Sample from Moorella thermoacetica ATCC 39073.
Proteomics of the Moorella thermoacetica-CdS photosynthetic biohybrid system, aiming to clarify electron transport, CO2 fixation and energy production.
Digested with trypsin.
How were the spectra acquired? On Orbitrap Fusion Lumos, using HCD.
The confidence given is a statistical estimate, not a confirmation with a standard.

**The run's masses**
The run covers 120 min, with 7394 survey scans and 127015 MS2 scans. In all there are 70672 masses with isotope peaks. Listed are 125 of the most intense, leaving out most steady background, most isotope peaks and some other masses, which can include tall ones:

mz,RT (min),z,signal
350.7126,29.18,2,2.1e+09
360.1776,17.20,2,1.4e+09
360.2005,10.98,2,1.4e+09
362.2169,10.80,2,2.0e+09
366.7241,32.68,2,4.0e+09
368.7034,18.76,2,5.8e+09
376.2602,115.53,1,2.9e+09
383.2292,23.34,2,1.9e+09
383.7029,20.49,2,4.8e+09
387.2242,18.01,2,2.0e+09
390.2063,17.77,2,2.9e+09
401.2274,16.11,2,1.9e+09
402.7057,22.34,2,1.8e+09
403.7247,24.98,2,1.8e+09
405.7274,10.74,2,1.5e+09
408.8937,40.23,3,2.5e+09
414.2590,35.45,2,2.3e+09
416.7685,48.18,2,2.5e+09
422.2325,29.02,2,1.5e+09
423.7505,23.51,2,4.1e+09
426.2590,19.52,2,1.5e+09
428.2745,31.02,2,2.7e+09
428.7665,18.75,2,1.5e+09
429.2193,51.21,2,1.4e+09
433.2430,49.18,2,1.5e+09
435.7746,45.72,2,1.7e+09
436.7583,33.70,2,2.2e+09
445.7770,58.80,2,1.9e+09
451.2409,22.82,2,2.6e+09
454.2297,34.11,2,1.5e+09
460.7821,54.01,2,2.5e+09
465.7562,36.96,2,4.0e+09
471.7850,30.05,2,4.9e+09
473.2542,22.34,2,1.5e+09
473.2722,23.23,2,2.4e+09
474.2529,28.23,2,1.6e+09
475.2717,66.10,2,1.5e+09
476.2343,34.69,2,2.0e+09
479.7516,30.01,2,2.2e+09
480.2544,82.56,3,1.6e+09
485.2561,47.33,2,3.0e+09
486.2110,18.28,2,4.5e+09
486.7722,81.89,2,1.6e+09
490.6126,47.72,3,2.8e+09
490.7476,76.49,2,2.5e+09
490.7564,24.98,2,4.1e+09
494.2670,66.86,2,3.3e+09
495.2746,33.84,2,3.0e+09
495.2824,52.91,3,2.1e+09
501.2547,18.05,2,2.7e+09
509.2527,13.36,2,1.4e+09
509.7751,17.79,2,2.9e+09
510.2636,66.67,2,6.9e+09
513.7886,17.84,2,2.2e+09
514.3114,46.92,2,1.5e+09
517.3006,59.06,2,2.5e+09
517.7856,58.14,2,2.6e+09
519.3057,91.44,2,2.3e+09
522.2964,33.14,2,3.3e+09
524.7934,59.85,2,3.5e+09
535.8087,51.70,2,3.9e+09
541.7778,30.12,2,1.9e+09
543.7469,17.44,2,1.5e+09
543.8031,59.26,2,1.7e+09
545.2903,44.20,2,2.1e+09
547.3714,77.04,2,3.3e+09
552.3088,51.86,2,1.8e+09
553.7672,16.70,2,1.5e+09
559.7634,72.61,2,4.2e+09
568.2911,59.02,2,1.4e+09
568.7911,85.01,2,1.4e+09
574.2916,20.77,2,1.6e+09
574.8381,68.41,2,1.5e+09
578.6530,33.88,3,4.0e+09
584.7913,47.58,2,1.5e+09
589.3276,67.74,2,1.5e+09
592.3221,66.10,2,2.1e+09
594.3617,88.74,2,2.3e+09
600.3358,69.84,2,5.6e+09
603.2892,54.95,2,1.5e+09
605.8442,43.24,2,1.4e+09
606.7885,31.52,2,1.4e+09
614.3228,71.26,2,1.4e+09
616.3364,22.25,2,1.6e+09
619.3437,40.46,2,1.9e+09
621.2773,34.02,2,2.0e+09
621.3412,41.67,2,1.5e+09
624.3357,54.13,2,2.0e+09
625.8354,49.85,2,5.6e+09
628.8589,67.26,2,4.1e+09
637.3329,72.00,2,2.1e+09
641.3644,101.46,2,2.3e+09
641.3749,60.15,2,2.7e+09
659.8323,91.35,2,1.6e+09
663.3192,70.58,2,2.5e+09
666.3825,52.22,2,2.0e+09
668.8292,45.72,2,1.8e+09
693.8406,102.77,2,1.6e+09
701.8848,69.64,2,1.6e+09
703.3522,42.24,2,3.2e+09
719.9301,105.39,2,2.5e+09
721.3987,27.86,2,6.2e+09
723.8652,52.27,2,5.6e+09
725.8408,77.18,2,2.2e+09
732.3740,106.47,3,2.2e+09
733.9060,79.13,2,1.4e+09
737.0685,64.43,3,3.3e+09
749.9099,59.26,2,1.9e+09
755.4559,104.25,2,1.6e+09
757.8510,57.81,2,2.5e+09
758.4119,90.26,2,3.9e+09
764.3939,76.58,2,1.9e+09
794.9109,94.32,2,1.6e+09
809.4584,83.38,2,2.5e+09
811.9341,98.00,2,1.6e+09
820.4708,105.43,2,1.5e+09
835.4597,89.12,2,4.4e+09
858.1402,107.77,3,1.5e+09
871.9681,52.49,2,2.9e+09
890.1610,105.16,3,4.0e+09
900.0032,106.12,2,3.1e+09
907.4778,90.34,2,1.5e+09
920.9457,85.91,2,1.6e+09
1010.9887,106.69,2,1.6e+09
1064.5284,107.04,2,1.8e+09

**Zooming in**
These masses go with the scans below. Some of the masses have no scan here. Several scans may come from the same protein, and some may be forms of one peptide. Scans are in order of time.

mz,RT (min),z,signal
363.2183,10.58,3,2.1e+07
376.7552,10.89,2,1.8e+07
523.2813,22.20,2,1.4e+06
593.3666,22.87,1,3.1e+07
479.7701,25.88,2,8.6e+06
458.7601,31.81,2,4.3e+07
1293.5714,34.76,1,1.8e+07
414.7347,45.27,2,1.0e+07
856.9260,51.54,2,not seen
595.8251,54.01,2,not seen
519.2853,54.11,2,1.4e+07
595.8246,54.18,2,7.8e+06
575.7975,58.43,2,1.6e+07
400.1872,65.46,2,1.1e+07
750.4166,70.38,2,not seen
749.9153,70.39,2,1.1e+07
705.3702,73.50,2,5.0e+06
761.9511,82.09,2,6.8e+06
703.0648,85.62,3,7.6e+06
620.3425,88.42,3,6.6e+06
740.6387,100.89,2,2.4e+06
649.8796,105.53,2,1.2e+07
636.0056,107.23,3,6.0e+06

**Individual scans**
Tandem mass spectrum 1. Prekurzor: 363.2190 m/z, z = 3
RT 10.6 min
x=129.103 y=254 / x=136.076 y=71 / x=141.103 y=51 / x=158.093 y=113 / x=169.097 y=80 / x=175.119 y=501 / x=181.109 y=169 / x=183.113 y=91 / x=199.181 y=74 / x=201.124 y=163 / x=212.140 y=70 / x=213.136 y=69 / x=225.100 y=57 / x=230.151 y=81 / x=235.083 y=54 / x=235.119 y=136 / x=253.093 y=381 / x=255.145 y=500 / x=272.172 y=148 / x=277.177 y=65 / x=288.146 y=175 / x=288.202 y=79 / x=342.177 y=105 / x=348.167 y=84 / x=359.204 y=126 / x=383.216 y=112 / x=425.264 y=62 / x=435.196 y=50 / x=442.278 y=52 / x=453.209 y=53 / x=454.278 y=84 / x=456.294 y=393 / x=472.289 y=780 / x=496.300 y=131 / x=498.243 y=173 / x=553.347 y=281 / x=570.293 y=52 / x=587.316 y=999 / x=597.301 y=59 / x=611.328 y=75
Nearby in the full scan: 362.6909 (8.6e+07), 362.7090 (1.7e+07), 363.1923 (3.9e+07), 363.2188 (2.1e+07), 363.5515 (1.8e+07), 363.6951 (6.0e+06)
Candidate peptides:
  HPATKPPLAR (90%)
Fragment ions: y1-NH3 158.093, y1 175.119, b2 235.119, y5++ 277.177, b3-H2O 288.146, y4 456.294, y5 553.347

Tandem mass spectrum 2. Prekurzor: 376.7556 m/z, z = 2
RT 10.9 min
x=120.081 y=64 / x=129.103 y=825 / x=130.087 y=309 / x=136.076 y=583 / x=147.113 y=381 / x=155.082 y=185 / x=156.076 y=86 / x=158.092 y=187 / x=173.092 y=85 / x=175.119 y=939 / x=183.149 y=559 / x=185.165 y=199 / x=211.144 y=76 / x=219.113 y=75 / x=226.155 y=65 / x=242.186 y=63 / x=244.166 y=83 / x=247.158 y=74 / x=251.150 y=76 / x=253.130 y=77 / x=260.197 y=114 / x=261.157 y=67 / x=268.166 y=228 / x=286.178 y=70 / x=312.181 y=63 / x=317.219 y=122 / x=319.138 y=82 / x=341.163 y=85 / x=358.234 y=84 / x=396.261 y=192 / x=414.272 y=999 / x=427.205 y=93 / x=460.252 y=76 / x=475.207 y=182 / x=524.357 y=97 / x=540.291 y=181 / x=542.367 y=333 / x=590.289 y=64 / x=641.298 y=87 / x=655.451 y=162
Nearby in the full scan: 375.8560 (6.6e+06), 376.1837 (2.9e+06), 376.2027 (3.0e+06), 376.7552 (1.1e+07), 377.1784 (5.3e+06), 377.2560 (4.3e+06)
Candidate peptides:
  PIKPGLK (99%)
Fragment ions: y1-H2O 129.103, y1-NH3 130.087, y1 147.113, a2 183.149, b2 211.144, y2-H2O 242.186, b5++ 247.158, y2 260.197, internal PGL 268.166, y3 317.219, y4-H2O 396.261, y4 414.272, y5 542.367, y6 655.451

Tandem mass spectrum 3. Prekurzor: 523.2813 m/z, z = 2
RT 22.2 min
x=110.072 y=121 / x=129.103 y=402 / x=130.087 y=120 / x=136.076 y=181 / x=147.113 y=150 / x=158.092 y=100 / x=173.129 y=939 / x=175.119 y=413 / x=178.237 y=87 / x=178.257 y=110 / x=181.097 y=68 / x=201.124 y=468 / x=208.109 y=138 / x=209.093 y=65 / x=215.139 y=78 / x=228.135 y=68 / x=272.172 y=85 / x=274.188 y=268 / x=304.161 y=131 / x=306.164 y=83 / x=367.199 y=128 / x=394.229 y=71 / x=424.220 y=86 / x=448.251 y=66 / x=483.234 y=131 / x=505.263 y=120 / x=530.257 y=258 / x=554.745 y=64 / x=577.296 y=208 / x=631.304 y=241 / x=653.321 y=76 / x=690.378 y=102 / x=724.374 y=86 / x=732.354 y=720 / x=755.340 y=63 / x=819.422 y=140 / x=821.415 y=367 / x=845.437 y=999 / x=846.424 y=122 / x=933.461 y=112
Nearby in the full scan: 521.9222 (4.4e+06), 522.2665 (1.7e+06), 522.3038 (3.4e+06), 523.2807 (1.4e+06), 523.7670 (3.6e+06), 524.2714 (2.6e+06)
Candidate peptides:
  TVITTPEER (95%)
Fragment ions: y1-NH3 158.092, a2 173.129, y1 175.119, b2 201.124, internal IT 215.139, y2 304.161, y4 530.257, y5 631.304, y6 732.354, y7 845.437
Likely co-fragmented peptide: INEIEATTR/2 at m/z 523.78, with b2 228.135, y4 448.251, y5 577.296, y6 690.378, y7 819.422, y8 933.461

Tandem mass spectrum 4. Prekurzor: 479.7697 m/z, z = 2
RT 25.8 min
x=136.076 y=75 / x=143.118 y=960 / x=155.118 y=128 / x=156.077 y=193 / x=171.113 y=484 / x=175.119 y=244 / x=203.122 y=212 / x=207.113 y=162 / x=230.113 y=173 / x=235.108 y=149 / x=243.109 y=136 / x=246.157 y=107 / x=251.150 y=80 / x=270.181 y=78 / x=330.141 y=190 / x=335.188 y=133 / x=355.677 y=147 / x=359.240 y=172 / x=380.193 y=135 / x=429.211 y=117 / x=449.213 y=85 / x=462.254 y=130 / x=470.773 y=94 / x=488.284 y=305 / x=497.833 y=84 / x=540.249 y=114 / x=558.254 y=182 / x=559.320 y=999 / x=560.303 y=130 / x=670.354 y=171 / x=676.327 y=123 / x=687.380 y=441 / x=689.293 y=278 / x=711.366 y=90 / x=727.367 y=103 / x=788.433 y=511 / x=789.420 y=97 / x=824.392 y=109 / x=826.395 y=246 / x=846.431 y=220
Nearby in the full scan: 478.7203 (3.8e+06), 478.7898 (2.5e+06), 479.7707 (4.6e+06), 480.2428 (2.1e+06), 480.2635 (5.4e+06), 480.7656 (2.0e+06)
Candidate peptides:
  GLTQAELAR (99%)
Fragment ions: a2 143.118, b2 171.113, y1 175.119, internal TQ 230.113, y2 246.157, y6-H2O++ 335.188, y3 359.240, y4 488.284, y5 559.320, y6-NH3 670.354, y6 687.380, y7 788.433

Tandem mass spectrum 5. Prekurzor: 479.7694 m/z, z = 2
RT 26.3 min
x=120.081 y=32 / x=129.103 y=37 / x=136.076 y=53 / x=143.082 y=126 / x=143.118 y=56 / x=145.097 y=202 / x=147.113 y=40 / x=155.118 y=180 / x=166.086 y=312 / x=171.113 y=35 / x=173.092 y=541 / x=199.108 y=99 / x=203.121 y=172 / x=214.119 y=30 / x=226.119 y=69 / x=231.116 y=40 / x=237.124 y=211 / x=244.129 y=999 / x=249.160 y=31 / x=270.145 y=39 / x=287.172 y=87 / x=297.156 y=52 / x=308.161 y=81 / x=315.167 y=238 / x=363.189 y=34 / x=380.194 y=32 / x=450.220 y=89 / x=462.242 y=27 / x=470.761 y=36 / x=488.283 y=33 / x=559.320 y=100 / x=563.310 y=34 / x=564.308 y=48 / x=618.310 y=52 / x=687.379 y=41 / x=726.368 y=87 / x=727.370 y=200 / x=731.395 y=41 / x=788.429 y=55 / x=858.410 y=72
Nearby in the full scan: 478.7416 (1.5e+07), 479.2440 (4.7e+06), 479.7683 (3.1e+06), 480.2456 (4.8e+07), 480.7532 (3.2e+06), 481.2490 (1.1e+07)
Same precursor as scan 4 and at about the same time. The peaks in common include that scan's b2, y4, y5, y6 and y7.
Candidate peptides:
  GLTQAELAR (90%)
Fragment ions: a2 143.118, b2 171.113, precursor-H2O++ 470.761, y4 488.283, y5 559.320, y6 687.379, y7 788.429

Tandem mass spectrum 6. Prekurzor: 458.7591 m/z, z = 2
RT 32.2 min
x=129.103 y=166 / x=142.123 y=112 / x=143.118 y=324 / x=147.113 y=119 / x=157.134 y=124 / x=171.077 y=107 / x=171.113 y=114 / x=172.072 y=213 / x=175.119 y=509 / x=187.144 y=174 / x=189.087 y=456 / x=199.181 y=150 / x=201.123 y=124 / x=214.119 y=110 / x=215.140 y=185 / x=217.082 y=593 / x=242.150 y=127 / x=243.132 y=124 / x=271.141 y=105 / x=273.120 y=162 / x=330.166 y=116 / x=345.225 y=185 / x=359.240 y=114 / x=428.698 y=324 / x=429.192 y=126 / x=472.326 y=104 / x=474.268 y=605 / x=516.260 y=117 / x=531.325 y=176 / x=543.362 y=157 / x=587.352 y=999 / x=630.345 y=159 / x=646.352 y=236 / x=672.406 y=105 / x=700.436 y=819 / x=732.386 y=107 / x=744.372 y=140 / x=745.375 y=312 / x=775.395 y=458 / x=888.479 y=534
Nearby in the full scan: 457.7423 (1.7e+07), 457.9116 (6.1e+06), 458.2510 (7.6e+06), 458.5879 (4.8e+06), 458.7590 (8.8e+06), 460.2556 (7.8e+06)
Candidate peptides:
  SEIIEVAR (85%)
Fragment ions: internal VA-CO 143.118, internal VA 171.113, y1 175.119, a2 189.087, internal EI-CO 215.140, b2 217.082, internal EI 243.132, b3 330.166, y3 345.225, y4 474.268, y5 587.352, y6 700.436

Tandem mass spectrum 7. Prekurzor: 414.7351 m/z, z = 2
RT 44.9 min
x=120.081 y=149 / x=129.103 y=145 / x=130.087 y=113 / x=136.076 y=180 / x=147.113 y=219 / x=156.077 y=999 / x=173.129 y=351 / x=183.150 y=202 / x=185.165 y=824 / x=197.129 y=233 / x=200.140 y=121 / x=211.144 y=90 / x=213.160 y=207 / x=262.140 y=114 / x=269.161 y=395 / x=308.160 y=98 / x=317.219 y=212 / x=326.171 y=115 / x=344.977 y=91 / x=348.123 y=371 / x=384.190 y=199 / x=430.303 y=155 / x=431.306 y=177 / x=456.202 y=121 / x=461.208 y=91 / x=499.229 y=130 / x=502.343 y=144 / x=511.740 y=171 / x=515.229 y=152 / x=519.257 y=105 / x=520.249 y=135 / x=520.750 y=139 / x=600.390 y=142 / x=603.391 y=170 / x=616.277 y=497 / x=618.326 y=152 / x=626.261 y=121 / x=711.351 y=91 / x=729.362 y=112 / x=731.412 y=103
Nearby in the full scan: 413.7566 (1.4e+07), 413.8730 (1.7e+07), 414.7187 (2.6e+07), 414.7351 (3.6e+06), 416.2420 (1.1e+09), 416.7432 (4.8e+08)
Candidate peptides:
  PLVAWDK (85%)
Fragment ions: y1-H2O 129.103, y1-NH3 130.087, y1 147.113, a2 183.150, b2 211.144, y2 262.140, y4 519.257, y5 618.326, y6 731.412

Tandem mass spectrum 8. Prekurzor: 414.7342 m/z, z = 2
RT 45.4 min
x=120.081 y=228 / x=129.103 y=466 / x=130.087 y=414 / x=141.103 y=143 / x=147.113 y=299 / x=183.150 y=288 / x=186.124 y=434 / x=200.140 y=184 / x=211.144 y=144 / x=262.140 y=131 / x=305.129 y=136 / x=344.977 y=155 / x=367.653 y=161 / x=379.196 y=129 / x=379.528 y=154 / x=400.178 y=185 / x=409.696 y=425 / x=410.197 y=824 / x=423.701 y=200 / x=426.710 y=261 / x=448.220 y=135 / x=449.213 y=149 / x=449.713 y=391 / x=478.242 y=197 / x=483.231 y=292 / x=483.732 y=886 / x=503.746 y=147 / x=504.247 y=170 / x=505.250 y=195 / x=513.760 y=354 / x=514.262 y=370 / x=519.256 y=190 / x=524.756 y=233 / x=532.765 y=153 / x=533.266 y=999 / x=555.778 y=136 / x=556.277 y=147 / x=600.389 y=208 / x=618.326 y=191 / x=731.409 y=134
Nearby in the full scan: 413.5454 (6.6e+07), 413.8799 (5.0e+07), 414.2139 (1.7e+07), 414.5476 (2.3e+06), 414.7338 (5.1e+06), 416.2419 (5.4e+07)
The same precursor as scan 7 and at about the same time. The peaks in common include that scan's b2, y1, y2, y4, y5 and y6.
Candidate peptides:
  PLVAWDK (99%)
Fragment ions: y1-H2O 129.103, y1-NH3 130.087, y1 147.113, a2 183.150, b2 211.144, y2 262.140, y3 448.220, y4 519.256, y5 618.326, y6 731.409

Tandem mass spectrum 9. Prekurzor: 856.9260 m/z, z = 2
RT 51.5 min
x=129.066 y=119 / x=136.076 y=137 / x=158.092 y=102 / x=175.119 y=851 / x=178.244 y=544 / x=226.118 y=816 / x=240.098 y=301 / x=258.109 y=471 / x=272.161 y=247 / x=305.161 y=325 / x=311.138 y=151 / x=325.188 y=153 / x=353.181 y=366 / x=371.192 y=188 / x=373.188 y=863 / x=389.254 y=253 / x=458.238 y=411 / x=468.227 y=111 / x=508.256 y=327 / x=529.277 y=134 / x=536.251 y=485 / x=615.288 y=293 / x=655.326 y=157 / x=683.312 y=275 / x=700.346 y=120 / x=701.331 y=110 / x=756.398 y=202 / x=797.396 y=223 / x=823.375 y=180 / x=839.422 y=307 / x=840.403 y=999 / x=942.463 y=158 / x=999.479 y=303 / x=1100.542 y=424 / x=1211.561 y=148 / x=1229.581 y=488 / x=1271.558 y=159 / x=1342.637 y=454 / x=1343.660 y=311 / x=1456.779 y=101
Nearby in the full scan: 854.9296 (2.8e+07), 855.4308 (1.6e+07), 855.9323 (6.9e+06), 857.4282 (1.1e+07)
Candidate peptides:
  EQLIETGGEGGLAPGER (99%)
Fragment ions: y1-NH3 158.092, y1 175.119, internal APG 226.118, b2-H2O 240.098, b2 258.109, b3-H2O 353.181, b3 371.192, y4 458.238, y5 529.277, y13++ 615.288, y8 756.398, y10 942.463, y11 999.479, y12 1100.542, y13-H2O 1211.561, y13 1229.581, y14 1342.637

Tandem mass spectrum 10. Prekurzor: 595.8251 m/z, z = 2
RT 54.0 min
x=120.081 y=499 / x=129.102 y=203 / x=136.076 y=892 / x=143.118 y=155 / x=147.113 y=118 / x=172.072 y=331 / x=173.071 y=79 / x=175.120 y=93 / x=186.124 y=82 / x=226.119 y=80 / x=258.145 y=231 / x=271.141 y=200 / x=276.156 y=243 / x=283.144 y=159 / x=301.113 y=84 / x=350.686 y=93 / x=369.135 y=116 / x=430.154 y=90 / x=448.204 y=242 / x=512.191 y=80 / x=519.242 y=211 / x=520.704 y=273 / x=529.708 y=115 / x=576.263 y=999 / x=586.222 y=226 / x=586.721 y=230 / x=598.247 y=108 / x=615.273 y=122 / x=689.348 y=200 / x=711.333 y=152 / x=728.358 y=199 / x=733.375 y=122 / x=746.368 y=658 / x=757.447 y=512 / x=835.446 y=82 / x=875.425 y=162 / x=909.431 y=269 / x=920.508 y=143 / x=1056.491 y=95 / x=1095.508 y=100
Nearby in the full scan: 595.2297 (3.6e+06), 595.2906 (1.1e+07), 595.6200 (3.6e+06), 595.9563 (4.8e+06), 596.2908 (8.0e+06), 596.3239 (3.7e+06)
Candidate peptides:
  GNVYPAIDTLK (90%)
Fragment ions: y1-H2O 129.102, imm Y 136.076, y1 147.113, b2 172.072, b3 271.141, y7 757.447, y8 920.508
Likely co-fragmented peptide: GKEENGIFYGLGAGDEK/3 at m/z 595.29, with b2 186.124, y2 276.156, y4 448.204, y5 519.242, y6 576.263, b6 615.273, y7 689.348, b7 728.358, y8 746.368, b8 875.425, y9 909.431, b10 1095.508

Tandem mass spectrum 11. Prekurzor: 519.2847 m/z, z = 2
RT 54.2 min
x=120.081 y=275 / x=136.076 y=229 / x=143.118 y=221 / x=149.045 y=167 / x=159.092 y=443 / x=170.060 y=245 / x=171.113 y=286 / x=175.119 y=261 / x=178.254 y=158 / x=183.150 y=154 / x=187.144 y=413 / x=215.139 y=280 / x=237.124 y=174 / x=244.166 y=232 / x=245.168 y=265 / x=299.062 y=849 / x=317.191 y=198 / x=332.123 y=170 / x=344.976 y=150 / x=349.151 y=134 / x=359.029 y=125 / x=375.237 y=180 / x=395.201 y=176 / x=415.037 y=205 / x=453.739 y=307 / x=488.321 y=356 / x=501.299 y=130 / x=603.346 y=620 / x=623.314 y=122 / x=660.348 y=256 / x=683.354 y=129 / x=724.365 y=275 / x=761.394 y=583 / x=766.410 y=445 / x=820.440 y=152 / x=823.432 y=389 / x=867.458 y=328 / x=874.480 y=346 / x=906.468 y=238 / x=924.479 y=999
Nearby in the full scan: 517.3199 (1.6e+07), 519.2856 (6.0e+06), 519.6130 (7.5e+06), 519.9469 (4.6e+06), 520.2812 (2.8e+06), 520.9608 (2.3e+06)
Candidate peptides:
  IGTYDISIR (99%)
Fragment ions: imm Y 136.076, a2 143.118, b2 171.113, y1 175.119, a3 244.166, y3 375.237, y8-H2O++ 453.739, y4 488.321, y5 603.346, y6 766.410, y7 867.458, y8-H2O 906.468, y8 924.479

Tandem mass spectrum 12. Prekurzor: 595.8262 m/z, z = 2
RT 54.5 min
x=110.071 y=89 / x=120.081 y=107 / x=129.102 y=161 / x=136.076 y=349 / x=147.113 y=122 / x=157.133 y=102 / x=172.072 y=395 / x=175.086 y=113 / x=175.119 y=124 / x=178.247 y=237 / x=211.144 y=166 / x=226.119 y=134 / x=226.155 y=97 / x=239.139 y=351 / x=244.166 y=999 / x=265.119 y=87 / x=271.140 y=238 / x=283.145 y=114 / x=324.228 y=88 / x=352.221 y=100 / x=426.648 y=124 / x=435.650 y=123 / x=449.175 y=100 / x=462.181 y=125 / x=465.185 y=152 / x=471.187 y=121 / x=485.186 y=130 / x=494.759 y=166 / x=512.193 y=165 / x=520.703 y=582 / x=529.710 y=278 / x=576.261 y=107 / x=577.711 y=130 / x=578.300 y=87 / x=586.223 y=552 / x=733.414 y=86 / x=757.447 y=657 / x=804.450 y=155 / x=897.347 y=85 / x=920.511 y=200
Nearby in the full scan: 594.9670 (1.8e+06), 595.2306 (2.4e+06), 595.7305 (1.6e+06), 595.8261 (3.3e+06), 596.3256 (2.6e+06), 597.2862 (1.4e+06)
The same precursor as scan 10. Recurring here: that scan's b2, b3, y1, y7 and y8.
Candidate peptides:
  GNVYPAIDTLK (90%)
Fragment ions: y1-H2O 129.102, imm Y 136.076, y1 147.113, b2 172.072, b3 271.140, y7 757.447, y8 920.511

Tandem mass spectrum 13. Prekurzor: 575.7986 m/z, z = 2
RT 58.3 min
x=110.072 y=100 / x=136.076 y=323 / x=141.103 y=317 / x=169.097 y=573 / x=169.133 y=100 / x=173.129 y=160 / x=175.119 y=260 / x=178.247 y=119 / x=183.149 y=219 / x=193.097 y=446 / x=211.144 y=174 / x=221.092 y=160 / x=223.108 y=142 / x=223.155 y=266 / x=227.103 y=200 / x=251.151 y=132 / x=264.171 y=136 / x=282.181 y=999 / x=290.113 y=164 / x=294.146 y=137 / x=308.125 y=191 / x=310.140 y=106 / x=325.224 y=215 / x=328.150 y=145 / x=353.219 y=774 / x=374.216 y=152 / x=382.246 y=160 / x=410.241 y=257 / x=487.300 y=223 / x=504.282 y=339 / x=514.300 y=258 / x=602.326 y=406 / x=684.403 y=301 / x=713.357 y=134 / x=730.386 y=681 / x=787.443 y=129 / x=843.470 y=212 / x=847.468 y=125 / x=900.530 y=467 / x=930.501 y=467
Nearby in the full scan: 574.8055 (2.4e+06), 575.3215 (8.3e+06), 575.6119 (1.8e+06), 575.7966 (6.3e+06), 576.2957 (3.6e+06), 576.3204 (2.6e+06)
Candidate peptides:
  GYSLQDLAQR (99%)
Fragment ions: imm Y 136.076, y1 175.119, a2 193.097, b2 221.092, b3-H2O 290.113, b3 308.125, y3 374.216, y4 487.300, y5 602.326, y6-NH3 713.357, y6 730.386, y7 843.470, y8 930.501

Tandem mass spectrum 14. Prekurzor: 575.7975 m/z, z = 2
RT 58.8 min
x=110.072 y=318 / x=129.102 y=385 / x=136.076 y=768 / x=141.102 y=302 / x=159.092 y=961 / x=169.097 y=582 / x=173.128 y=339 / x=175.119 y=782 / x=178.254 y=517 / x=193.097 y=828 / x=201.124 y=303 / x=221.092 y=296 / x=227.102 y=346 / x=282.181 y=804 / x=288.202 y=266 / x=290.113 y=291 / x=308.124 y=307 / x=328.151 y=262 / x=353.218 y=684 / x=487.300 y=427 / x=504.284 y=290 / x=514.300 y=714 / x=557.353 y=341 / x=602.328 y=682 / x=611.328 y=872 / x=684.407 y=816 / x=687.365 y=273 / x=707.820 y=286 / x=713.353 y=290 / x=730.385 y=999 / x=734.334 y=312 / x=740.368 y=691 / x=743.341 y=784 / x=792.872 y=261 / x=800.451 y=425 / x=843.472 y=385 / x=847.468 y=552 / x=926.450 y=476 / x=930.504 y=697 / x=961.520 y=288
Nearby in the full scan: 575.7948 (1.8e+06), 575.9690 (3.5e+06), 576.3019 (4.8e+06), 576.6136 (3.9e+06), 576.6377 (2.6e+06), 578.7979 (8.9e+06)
The same precursor as scan 13 and at about the same time. The peaks in common include that scan's b2, b3, y1, y4, y5, y6, y7 and y8.
Candidate peptides:
  GYSLQDLAQR (99%)
Fragment ions: imm Y 136.076, y1 175.119, a2 193.097, b2 221.092, b3-H2O 290.113, b3 308.124, y4 487.300, y5 602.328, y6-NH3 713.353, y6 730.385, y7 843.472, y8 930.504
Likely co-fragmented peptide: KGTADLTLWEGEIHR/3 at m/z 575.97, with y5 611.328, b7 687.365, y6 740.368, b8 800.451, y7 926.450

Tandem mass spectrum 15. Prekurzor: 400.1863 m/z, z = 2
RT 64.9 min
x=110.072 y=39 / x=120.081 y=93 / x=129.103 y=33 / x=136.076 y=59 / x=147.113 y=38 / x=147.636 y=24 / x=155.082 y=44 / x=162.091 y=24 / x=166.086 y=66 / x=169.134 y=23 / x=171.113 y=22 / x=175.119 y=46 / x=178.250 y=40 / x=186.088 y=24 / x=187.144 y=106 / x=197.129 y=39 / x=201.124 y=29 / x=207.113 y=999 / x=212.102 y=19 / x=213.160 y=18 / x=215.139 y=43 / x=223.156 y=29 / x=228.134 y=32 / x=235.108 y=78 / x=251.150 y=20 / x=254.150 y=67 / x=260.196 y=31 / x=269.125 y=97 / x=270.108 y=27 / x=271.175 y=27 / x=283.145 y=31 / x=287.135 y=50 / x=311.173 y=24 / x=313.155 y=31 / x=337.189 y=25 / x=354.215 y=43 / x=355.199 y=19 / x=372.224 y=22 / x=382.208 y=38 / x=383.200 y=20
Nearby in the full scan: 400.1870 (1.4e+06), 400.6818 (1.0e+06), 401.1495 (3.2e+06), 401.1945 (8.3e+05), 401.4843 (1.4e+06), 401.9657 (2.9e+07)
Candidate peptides: not identified

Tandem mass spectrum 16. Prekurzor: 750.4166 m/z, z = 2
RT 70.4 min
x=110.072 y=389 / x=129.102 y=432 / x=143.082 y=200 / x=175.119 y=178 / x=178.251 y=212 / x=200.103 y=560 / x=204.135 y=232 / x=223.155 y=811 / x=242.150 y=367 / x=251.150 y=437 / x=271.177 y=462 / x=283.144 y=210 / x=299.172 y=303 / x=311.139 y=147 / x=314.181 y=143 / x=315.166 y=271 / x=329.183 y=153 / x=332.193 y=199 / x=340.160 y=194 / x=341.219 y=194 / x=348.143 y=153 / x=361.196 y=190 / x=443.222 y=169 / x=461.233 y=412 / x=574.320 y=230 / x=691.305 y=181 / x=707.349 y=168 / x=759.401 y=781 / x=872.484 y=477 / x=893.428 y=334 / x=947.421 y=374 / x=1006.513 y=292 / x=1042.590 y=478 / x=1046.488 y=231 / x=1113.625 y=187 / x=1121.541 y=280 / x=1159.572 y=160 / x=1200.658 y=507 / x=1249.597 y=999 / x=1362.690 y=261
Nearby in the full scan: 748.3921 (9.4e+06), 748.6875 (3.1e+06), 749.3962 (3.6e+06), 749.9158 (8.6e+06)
Candidate peptides:
  AAGVSAGLIGQIEQGK isolated at M+1 (99%)
Fragment ions: y1-H2O 129.102, b2 143.082, b3 200.103, y2 204.135, internal AGL 242.150, a4 271.177, b4 299.172, y3-H2O 314.181, y3-NH3 315.166, internal SAGL 329.183, y3 332.193, internal GLIG 341.219, y4-H2O 443.222, y4 461.233, y5 574.320, y7 759.401, y8 872.484, y10 1042.590, y11 1113.625, y12 1200.658

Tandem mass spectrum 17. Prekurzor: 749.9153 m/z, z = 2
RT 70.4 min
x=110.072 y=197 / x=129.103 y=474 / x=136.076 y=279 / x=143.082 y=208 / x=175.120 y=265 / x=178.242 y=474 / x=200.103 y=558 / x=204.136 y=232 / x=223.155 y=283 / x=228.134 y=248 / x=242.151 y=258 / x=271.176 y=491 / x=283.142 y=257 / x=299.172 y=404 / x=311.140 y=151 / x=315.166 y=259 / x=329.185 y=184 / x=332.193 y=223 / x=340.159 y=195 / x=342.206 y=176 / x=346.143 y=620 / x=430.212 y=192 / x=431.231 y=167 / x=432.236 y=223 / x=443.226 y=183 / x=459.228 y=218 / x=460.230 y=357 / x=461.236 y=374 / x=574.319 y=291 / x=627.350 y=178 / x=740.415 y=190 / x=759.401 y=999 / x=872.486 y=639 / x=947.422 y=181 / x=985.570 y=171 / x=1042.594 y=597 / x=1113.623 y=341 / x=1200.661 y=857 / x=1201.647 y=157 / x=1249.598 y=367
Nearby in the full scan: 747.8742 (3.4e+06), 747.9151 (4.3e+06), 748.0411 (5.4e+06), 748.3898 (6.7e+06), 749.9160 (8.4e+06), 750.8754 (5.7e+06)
Candidate peptides:
  AAGVSAGLIGQIEQGK (99%)
Fragment ions: y1-H2O 129.103, b2 143.082, b3 200.103, y2 204.136, internal AGV 228.134, internal QI 242.151, a4 271.176, b4 299.172, y3-NH3 315.166, internal SAGL 329.185, y3 332.193, y4-H2O 443.226, y4 461.236, y5 574.319, b8 627.350, y7 759.401, y8 872.486, y9 985.570, y10 1042.594, y11 1113.623, y12 1200.661

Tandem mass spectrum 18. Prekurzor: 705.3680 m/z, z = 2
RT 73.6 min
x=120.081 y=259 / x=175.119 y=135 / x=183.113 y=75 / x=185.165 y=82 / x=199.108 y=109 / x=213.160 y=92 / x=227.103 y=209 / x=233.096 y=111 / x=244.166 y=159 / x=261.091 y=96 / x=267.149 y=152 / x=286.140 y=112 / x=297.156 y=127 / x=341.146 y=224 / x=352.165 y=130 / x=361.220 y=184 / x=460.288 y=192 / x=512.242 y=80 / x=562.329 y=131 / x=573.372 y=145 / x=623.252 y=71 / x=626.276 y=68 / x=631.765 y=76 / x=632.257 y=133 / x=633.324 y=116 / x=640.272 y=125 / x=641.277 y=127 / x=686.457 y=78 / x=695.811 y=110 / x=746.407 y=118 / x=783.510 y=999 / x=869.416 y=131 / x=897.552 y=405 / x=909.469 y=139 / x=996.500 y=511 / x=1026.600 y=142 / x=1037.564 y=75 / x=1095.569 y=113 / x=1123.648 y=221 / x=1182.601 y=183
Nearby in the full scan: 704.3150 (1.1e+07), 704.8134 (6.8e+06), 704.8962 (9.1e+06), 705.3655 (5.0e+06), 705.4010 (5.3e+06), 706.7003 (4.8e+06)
Candidate peptides:
  AGVSVSYLSEIER (99%)
Fragment ions: y1 175.119, b4-H2O 297.156, y5 633.324, y6 746.407, y7 909.469, y8 996.500, y9 1095.569, y10 1182.601

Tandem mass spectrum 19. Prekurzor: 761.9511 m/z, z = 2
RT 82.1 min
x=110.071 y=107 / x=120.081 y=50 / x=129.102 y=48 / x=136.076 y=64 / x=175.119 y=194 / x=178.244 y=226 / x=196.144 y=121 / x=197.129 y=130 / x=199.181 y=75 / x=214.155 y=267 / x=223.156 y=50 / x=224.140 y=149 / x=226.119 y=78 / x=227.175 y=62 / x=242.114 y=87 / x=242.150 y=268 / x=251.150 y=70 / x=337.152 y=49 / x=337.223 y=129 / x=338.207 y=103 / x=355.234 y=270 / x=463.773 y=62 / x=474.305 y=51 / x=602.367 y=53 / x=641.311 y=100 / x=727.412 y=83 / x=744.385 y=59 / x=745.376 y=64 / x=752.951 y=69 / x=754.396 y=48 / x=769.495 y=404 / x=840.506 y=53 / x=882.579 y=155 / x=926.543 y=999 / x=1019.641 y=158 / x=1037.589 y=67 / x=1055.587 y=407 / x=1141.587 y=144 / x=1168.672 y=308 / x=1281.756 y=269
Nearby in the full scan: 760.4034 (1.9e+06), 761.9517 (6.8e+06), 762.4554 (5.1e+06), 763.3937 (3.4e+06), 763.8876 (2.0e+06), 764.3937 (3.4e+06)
Candidate peptides:
  QLLIEPQVQSVLR (99%)
Fragment ions: y1 175.119, internal LL-CO 199.181, a2 214.155, b2-H2O 224.140, internal PQ 226.119, internal LL 227.175, b2 242.150, b3-H2O 337.223, b3-NH3 338.207, b3 355.234, y8++ 463.773, y4 474.305, y5 602.367, precursor-H2O++ 752.951, y8 926.543, y9 1055.587, y10 1168.672, y11 1281.756

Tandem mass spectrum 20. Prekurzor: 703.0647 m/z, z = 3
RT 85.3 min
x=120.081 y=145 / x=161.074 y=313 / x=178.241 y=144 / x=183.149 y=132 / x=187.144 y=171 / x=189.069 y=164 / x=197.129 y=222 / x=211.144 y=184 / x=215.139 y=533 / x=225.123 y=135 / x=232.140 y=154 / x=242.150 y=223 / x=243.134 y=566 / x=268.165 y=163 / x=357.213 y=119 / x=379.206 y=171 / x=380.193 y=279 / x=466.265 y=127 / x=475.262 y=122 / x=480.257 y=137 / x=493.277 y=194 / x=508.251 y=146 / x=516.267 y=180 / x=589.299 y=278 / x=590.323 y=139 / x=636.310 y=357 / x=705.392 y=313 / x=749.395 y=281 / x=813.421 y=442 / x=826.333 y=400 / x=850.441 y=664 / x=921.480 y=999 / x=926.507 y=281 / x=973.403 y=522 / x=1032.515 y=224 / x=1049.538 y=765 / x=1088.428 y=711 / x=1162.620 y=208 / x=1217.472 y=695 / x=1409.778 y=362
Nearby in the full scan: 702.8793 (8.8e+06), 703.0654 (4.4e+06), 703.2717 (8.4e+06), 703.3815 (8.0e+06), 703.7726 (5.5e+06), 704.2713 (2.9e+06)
Candidate peptides:
  ITAALEVPLSSVIGTGGSLGHK (60%)
Fragment ions: a2 187.144, b2-H2O 197.129, b2 215.139, b3-H2O 268.165, b4 357.213, y15++ 705.392, y9 813.421, y10 926.507, y15 1409.778
Likely co-fragmented peptide: ELIQATIQEFGR/2 at m/z 702.88, with y2 232.140, b2 243.134, y3 379.206, y4 508.251, y5 636.310, y6 749.395, y7 850.441, y8 921.480, y9 1049.538, y10 1162.620

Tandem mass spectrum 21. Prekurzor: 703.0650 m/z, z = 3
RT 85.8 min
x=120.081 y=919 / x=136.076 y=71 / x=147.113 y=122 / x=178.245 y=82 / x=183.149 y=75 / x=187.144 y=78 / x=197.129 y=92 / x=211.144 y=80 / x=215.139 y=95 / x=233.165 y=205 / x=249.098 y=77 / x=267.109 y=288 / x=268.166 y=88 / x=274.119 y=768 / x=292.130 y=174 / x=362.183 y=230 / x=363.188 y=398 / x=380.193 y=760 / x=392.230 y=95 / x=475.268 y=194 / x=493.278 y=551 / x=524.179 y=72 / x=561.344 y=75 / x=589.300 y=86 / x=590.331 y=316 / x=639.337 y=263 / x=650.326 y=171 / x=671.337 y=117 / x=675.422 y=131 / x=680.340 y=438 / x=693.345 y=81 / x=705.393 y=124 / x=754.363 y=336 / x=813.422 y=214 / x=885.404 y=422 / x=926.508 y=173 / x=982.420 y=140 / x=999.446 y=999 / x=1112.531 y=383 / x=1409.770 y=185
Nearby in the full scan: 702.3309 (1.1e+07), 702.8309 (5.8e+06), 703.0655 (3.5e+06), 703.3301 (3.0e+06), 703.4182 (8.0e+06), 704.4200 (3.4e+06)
Candidate peptides:
  ITAALEVPLSSVIGTGGSLGHK (60%)
Fragment ions: y1 147.113, a2 187.144, b2-H2O 197.129, b2 215.139, b3-H2O 268.166, y15++ 705.393, y9 813.422, y10 926.508, y15 1409.770
Likely co-fragmented peptide: GSFLNMDYLSEK/2 at m/z 702.33, with b3 292.130, y3 363.188, y5 639.337, y6 754.363, y7 885.404, y8 999.446, y9 1112.531

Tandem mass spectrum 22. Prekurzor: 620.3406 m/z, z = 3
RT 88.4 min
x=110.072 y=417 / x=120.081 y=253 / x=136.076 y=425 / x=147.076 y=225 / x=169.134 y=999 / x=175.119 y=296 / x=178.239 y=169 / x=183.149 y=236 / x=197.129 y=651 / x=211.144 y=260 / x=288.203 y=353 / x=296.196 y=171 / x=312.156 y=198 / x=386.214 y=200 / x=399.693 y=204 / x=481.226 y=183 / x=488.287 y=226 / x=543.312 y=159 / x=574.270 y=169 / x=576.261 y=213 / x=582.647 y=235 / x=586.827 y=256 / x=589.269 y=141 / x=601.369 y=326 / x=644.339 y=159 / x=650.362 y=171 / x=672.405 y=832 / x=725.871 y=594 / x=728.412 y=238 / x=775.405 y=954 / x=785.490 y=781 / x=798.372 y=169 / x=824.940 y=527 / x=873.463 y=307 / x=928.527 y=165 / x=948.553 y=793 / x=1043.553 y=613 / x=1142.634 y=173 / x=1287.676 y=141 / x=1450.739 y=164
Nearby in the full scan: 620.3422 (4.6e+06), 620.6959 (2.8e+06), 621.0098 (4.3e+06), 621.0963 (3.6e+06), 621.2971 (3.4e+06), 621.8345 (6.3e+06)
Candidate peptides:
  LPVVYDSHYLALAELR (99%)
Fragment ions: imm H 110.072, imm Y 136.076, internal PV-CO 169.134, y1 175.119, a2 183.149, internal PV 197.129, b2 211.144, y2 288.203, internal PVV 296.196, y4 488.287, y9++ 543.312, y15+++ 582.647, y10++ 586.827, y5 601.369, y11++ 644.339, y6 672.405, y12++ 725.871, y13++ 775.405, y7 785.490, y14++ 824.940, y15++ 873.463, y8 948.553, y11 1287.676, y12 1450.739

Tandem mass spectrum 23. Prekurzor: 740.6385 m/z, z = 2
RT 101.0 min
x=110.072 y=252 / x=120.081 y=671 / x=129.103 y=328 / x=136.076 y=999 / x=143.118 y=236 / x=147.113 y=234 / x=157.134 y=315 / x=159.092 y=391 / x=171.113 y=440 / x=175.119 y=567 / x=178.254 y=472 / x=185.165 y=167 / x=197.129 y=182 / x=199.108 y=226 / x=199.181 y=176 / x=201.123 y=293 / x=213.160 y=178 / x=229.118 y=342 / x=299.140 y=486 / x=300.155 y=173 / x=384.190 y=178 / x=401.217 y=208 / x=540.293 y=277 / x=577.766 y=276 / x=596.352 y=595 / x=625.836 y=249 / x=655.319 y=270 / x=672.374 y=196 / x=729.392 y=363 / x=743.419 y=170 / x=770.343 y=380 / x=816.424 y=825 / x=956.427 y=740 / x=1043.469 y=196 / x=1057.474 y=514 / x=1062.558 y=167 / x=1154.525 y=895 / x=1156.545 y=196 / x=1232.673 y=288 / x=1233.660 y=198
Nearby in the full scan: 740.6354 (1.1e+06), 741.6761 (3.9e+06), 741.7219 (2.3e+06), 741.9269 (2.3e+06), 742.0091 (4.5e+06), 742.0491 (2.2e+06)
Candidate peptides: none found
Several fragments fit a peptide of similar m/z: YYPTWDDAFFR/2 at m/z 740.83, with y1 175.119, y4 540.293, y5 655.319, y6 770.343, y7 956.427, y8 1057.474, y9 1154.525

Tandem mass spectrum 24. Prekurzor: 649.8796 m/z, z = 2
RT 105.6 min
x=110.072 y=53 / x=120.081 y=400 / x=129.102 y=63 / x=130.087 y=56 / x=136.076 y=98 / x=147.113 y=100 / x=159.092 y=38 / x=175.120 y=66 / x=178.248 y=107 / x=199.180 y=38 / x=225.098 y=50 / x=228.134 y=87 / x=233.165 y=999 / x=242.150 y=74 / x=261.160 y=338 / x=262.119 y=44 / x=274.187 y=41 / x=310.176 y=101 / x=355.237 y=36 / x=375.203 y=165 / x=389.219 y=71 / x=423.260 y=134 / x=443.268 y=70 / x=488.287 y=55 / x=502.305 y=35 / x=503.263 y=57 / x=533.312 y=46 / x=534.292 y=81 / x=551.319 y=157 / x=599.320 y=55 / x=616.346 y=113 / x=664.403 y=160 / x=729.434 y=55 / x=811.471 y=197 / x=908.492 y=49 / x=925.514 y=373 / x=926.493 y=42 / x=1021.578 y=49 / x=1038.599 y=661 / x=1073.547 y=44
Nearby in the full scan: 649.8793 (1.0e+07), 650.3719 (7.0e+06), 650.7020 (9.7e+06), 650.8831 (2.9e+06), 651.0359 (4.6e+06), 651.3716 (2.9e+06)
Candidate peptides:
  FILNFIQLYK (99%)
Fragment ions: imm F 120.081, y1-H2O 129.102, y1-NH3 130.087, imm Y 136.076, y1 147.113, internal LN 228.134, a2 233.165, internal IQ 242.150, b2 261.160, internal NF 262.119, y2 310.176, internal IQL 355.237, internal LNF 375.203, internal FIQ 389.219, y3 423.260, b4 488.287, internal FIQL 502.305, internal NFIQ 503.263, y4-H2O 533.312, y4-NH3 534.292, y4 551.319, y5 664.403, y6 811.471, y7-NH3 908.492, y7 925.514, y8-NH3 1021.578, y8 1038.599

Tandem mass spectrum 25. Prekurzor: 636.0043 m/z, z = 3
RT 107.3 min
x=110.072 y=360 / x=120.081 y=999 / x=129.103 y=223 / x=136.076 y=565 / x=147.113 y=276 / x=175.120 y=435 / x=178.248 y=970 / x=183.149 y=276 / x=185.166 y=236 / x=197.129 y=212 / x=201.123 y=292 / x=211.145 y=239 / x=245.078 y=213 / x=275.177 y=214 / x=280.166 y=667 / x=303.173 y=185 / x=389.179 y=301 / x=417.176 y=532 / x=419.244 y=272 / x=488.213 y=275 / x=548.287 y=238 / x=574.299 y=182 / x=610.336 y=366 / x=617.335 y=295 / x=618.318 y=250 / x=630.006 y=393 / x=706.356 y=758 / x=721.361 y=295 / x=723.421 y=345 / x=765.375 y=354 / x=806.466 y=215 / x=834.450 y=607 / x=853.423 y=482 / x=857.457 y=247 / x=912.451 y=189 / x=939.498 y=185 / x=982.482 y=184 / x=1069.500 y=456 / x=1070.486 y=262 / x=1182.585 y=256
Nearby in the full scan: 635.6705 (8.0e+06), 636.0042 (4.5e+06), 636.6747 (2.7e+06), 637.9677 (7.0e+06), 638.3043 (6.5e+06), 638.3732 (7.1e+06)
Candidate peptides:
  LPYVHLLSEFASELMR isolated at M+1 (99%)
Fragment ions: imm H 110.072, imm F 120.081, imm Y 136.076, y1 175.120, a2 183.149, internal LS 201.123, b2 211.145, y3 419.244, y4 548.287, b5 610.336, y6 706.356, b6 723.421, y7 853.423, y9 1069.500, y10 1182.585

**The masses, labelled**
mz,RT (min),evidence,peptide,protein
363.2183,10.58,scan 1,HPATKPPLAR,thiI
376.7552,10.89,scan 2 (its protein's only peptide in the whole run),PIKPGLK,carB (rests on one peptide)
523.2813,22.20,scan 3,TVITTPEER,PIN domain-containing protein (Q2RM20)
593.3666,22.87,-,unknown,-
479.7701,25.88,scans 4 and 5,GLTQAELAR,"Transcriptional regulator, XRE family (Q2RHG2)"
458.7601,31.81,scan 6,SEIIEVAR,thiI
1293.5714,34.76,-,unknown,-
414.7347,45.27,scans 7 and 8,PLVAWDK,thiI
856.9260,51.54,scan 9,EQLIETGGEGGLAPGER,"Transcriptional regulator, XRE family (Q2RHG2)"
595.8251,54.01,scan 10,GNVYPAIDTLK,"Transcriptional regulator, XRE family (Q2RHG2)"
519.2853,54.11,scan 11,IGTYDISIR,thiI
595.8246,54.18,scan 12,GNVYPAIDTLK,"Transcriptional regulator, XRE family (Q2RHG2)"
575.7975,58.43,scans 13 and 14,GYSLQDLAQR,"Transcriptional regulator, XRE family (Q2RHG2)"
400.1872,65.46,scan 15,unknown,-
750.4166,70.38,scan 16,AAGVSAGLIGQIEQGK isolated at M+1,"Transcriptional regulator, XRE family (Q2RHG2)"
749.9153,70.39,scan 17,AAGVSAGLIGQIEQGK,"Transcriptional regulator, XRE family (Q2RHG2)"
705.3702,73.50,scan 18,AGVSVSYLSEIER,"Transcriptional regulator, XRE family (Q2RHG2)"
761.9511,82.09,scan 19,QLLIEPQVQSVLR,"Transcriptional regulator, XRE family (Q2RHG2)"
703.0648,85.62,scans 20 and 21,ITAALEVPLSSVIGTGGSLGHK (uncertain),"Transcriptional regulator, XRE family (Q2RHG2), if the peptide is right"
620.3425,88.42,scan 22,LPVVYDSHYLALAELR,PIN domain-containing protein (Q2RM20)
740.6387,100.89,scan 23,unknown,-
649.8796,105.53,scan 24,FILNFIQLYK,"Transcriptional regulator, XRE family (Q2RHG2)"
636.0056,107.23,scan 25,LPYVHLLSEFASELMR isolated at M+1,PIN domain-containing protein (Q2RM20)

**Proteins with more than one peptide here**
- Scans 1, 6, 7, 8 and 11: 4 peptides of Probable tRNA sulfurtransferase (thiI, Q2RM06). These scans cover residues 311-325, 327-335 and 348-357 of its 390 residues.
- Scans 3, 22 and 25: 3 peptides of PIN domain-containing protein (Moth_0184, Q2RM20). These scans cover residues 63-71, 110-125 and 144-159 of its 159 residues.
- Scans 4, 5, 9, 10, 12, 13, 14, 16, 17, 18, 19 and 24: 8 peptides of Transcriptional regulator, XRE family (Moth_1827, Q2RHG2). These scans cover residues 16-38, 60-76, 108-118, 150-174, 216-228 and 240-249 of its 252 residues. Scans 20 and 21 may belong here too.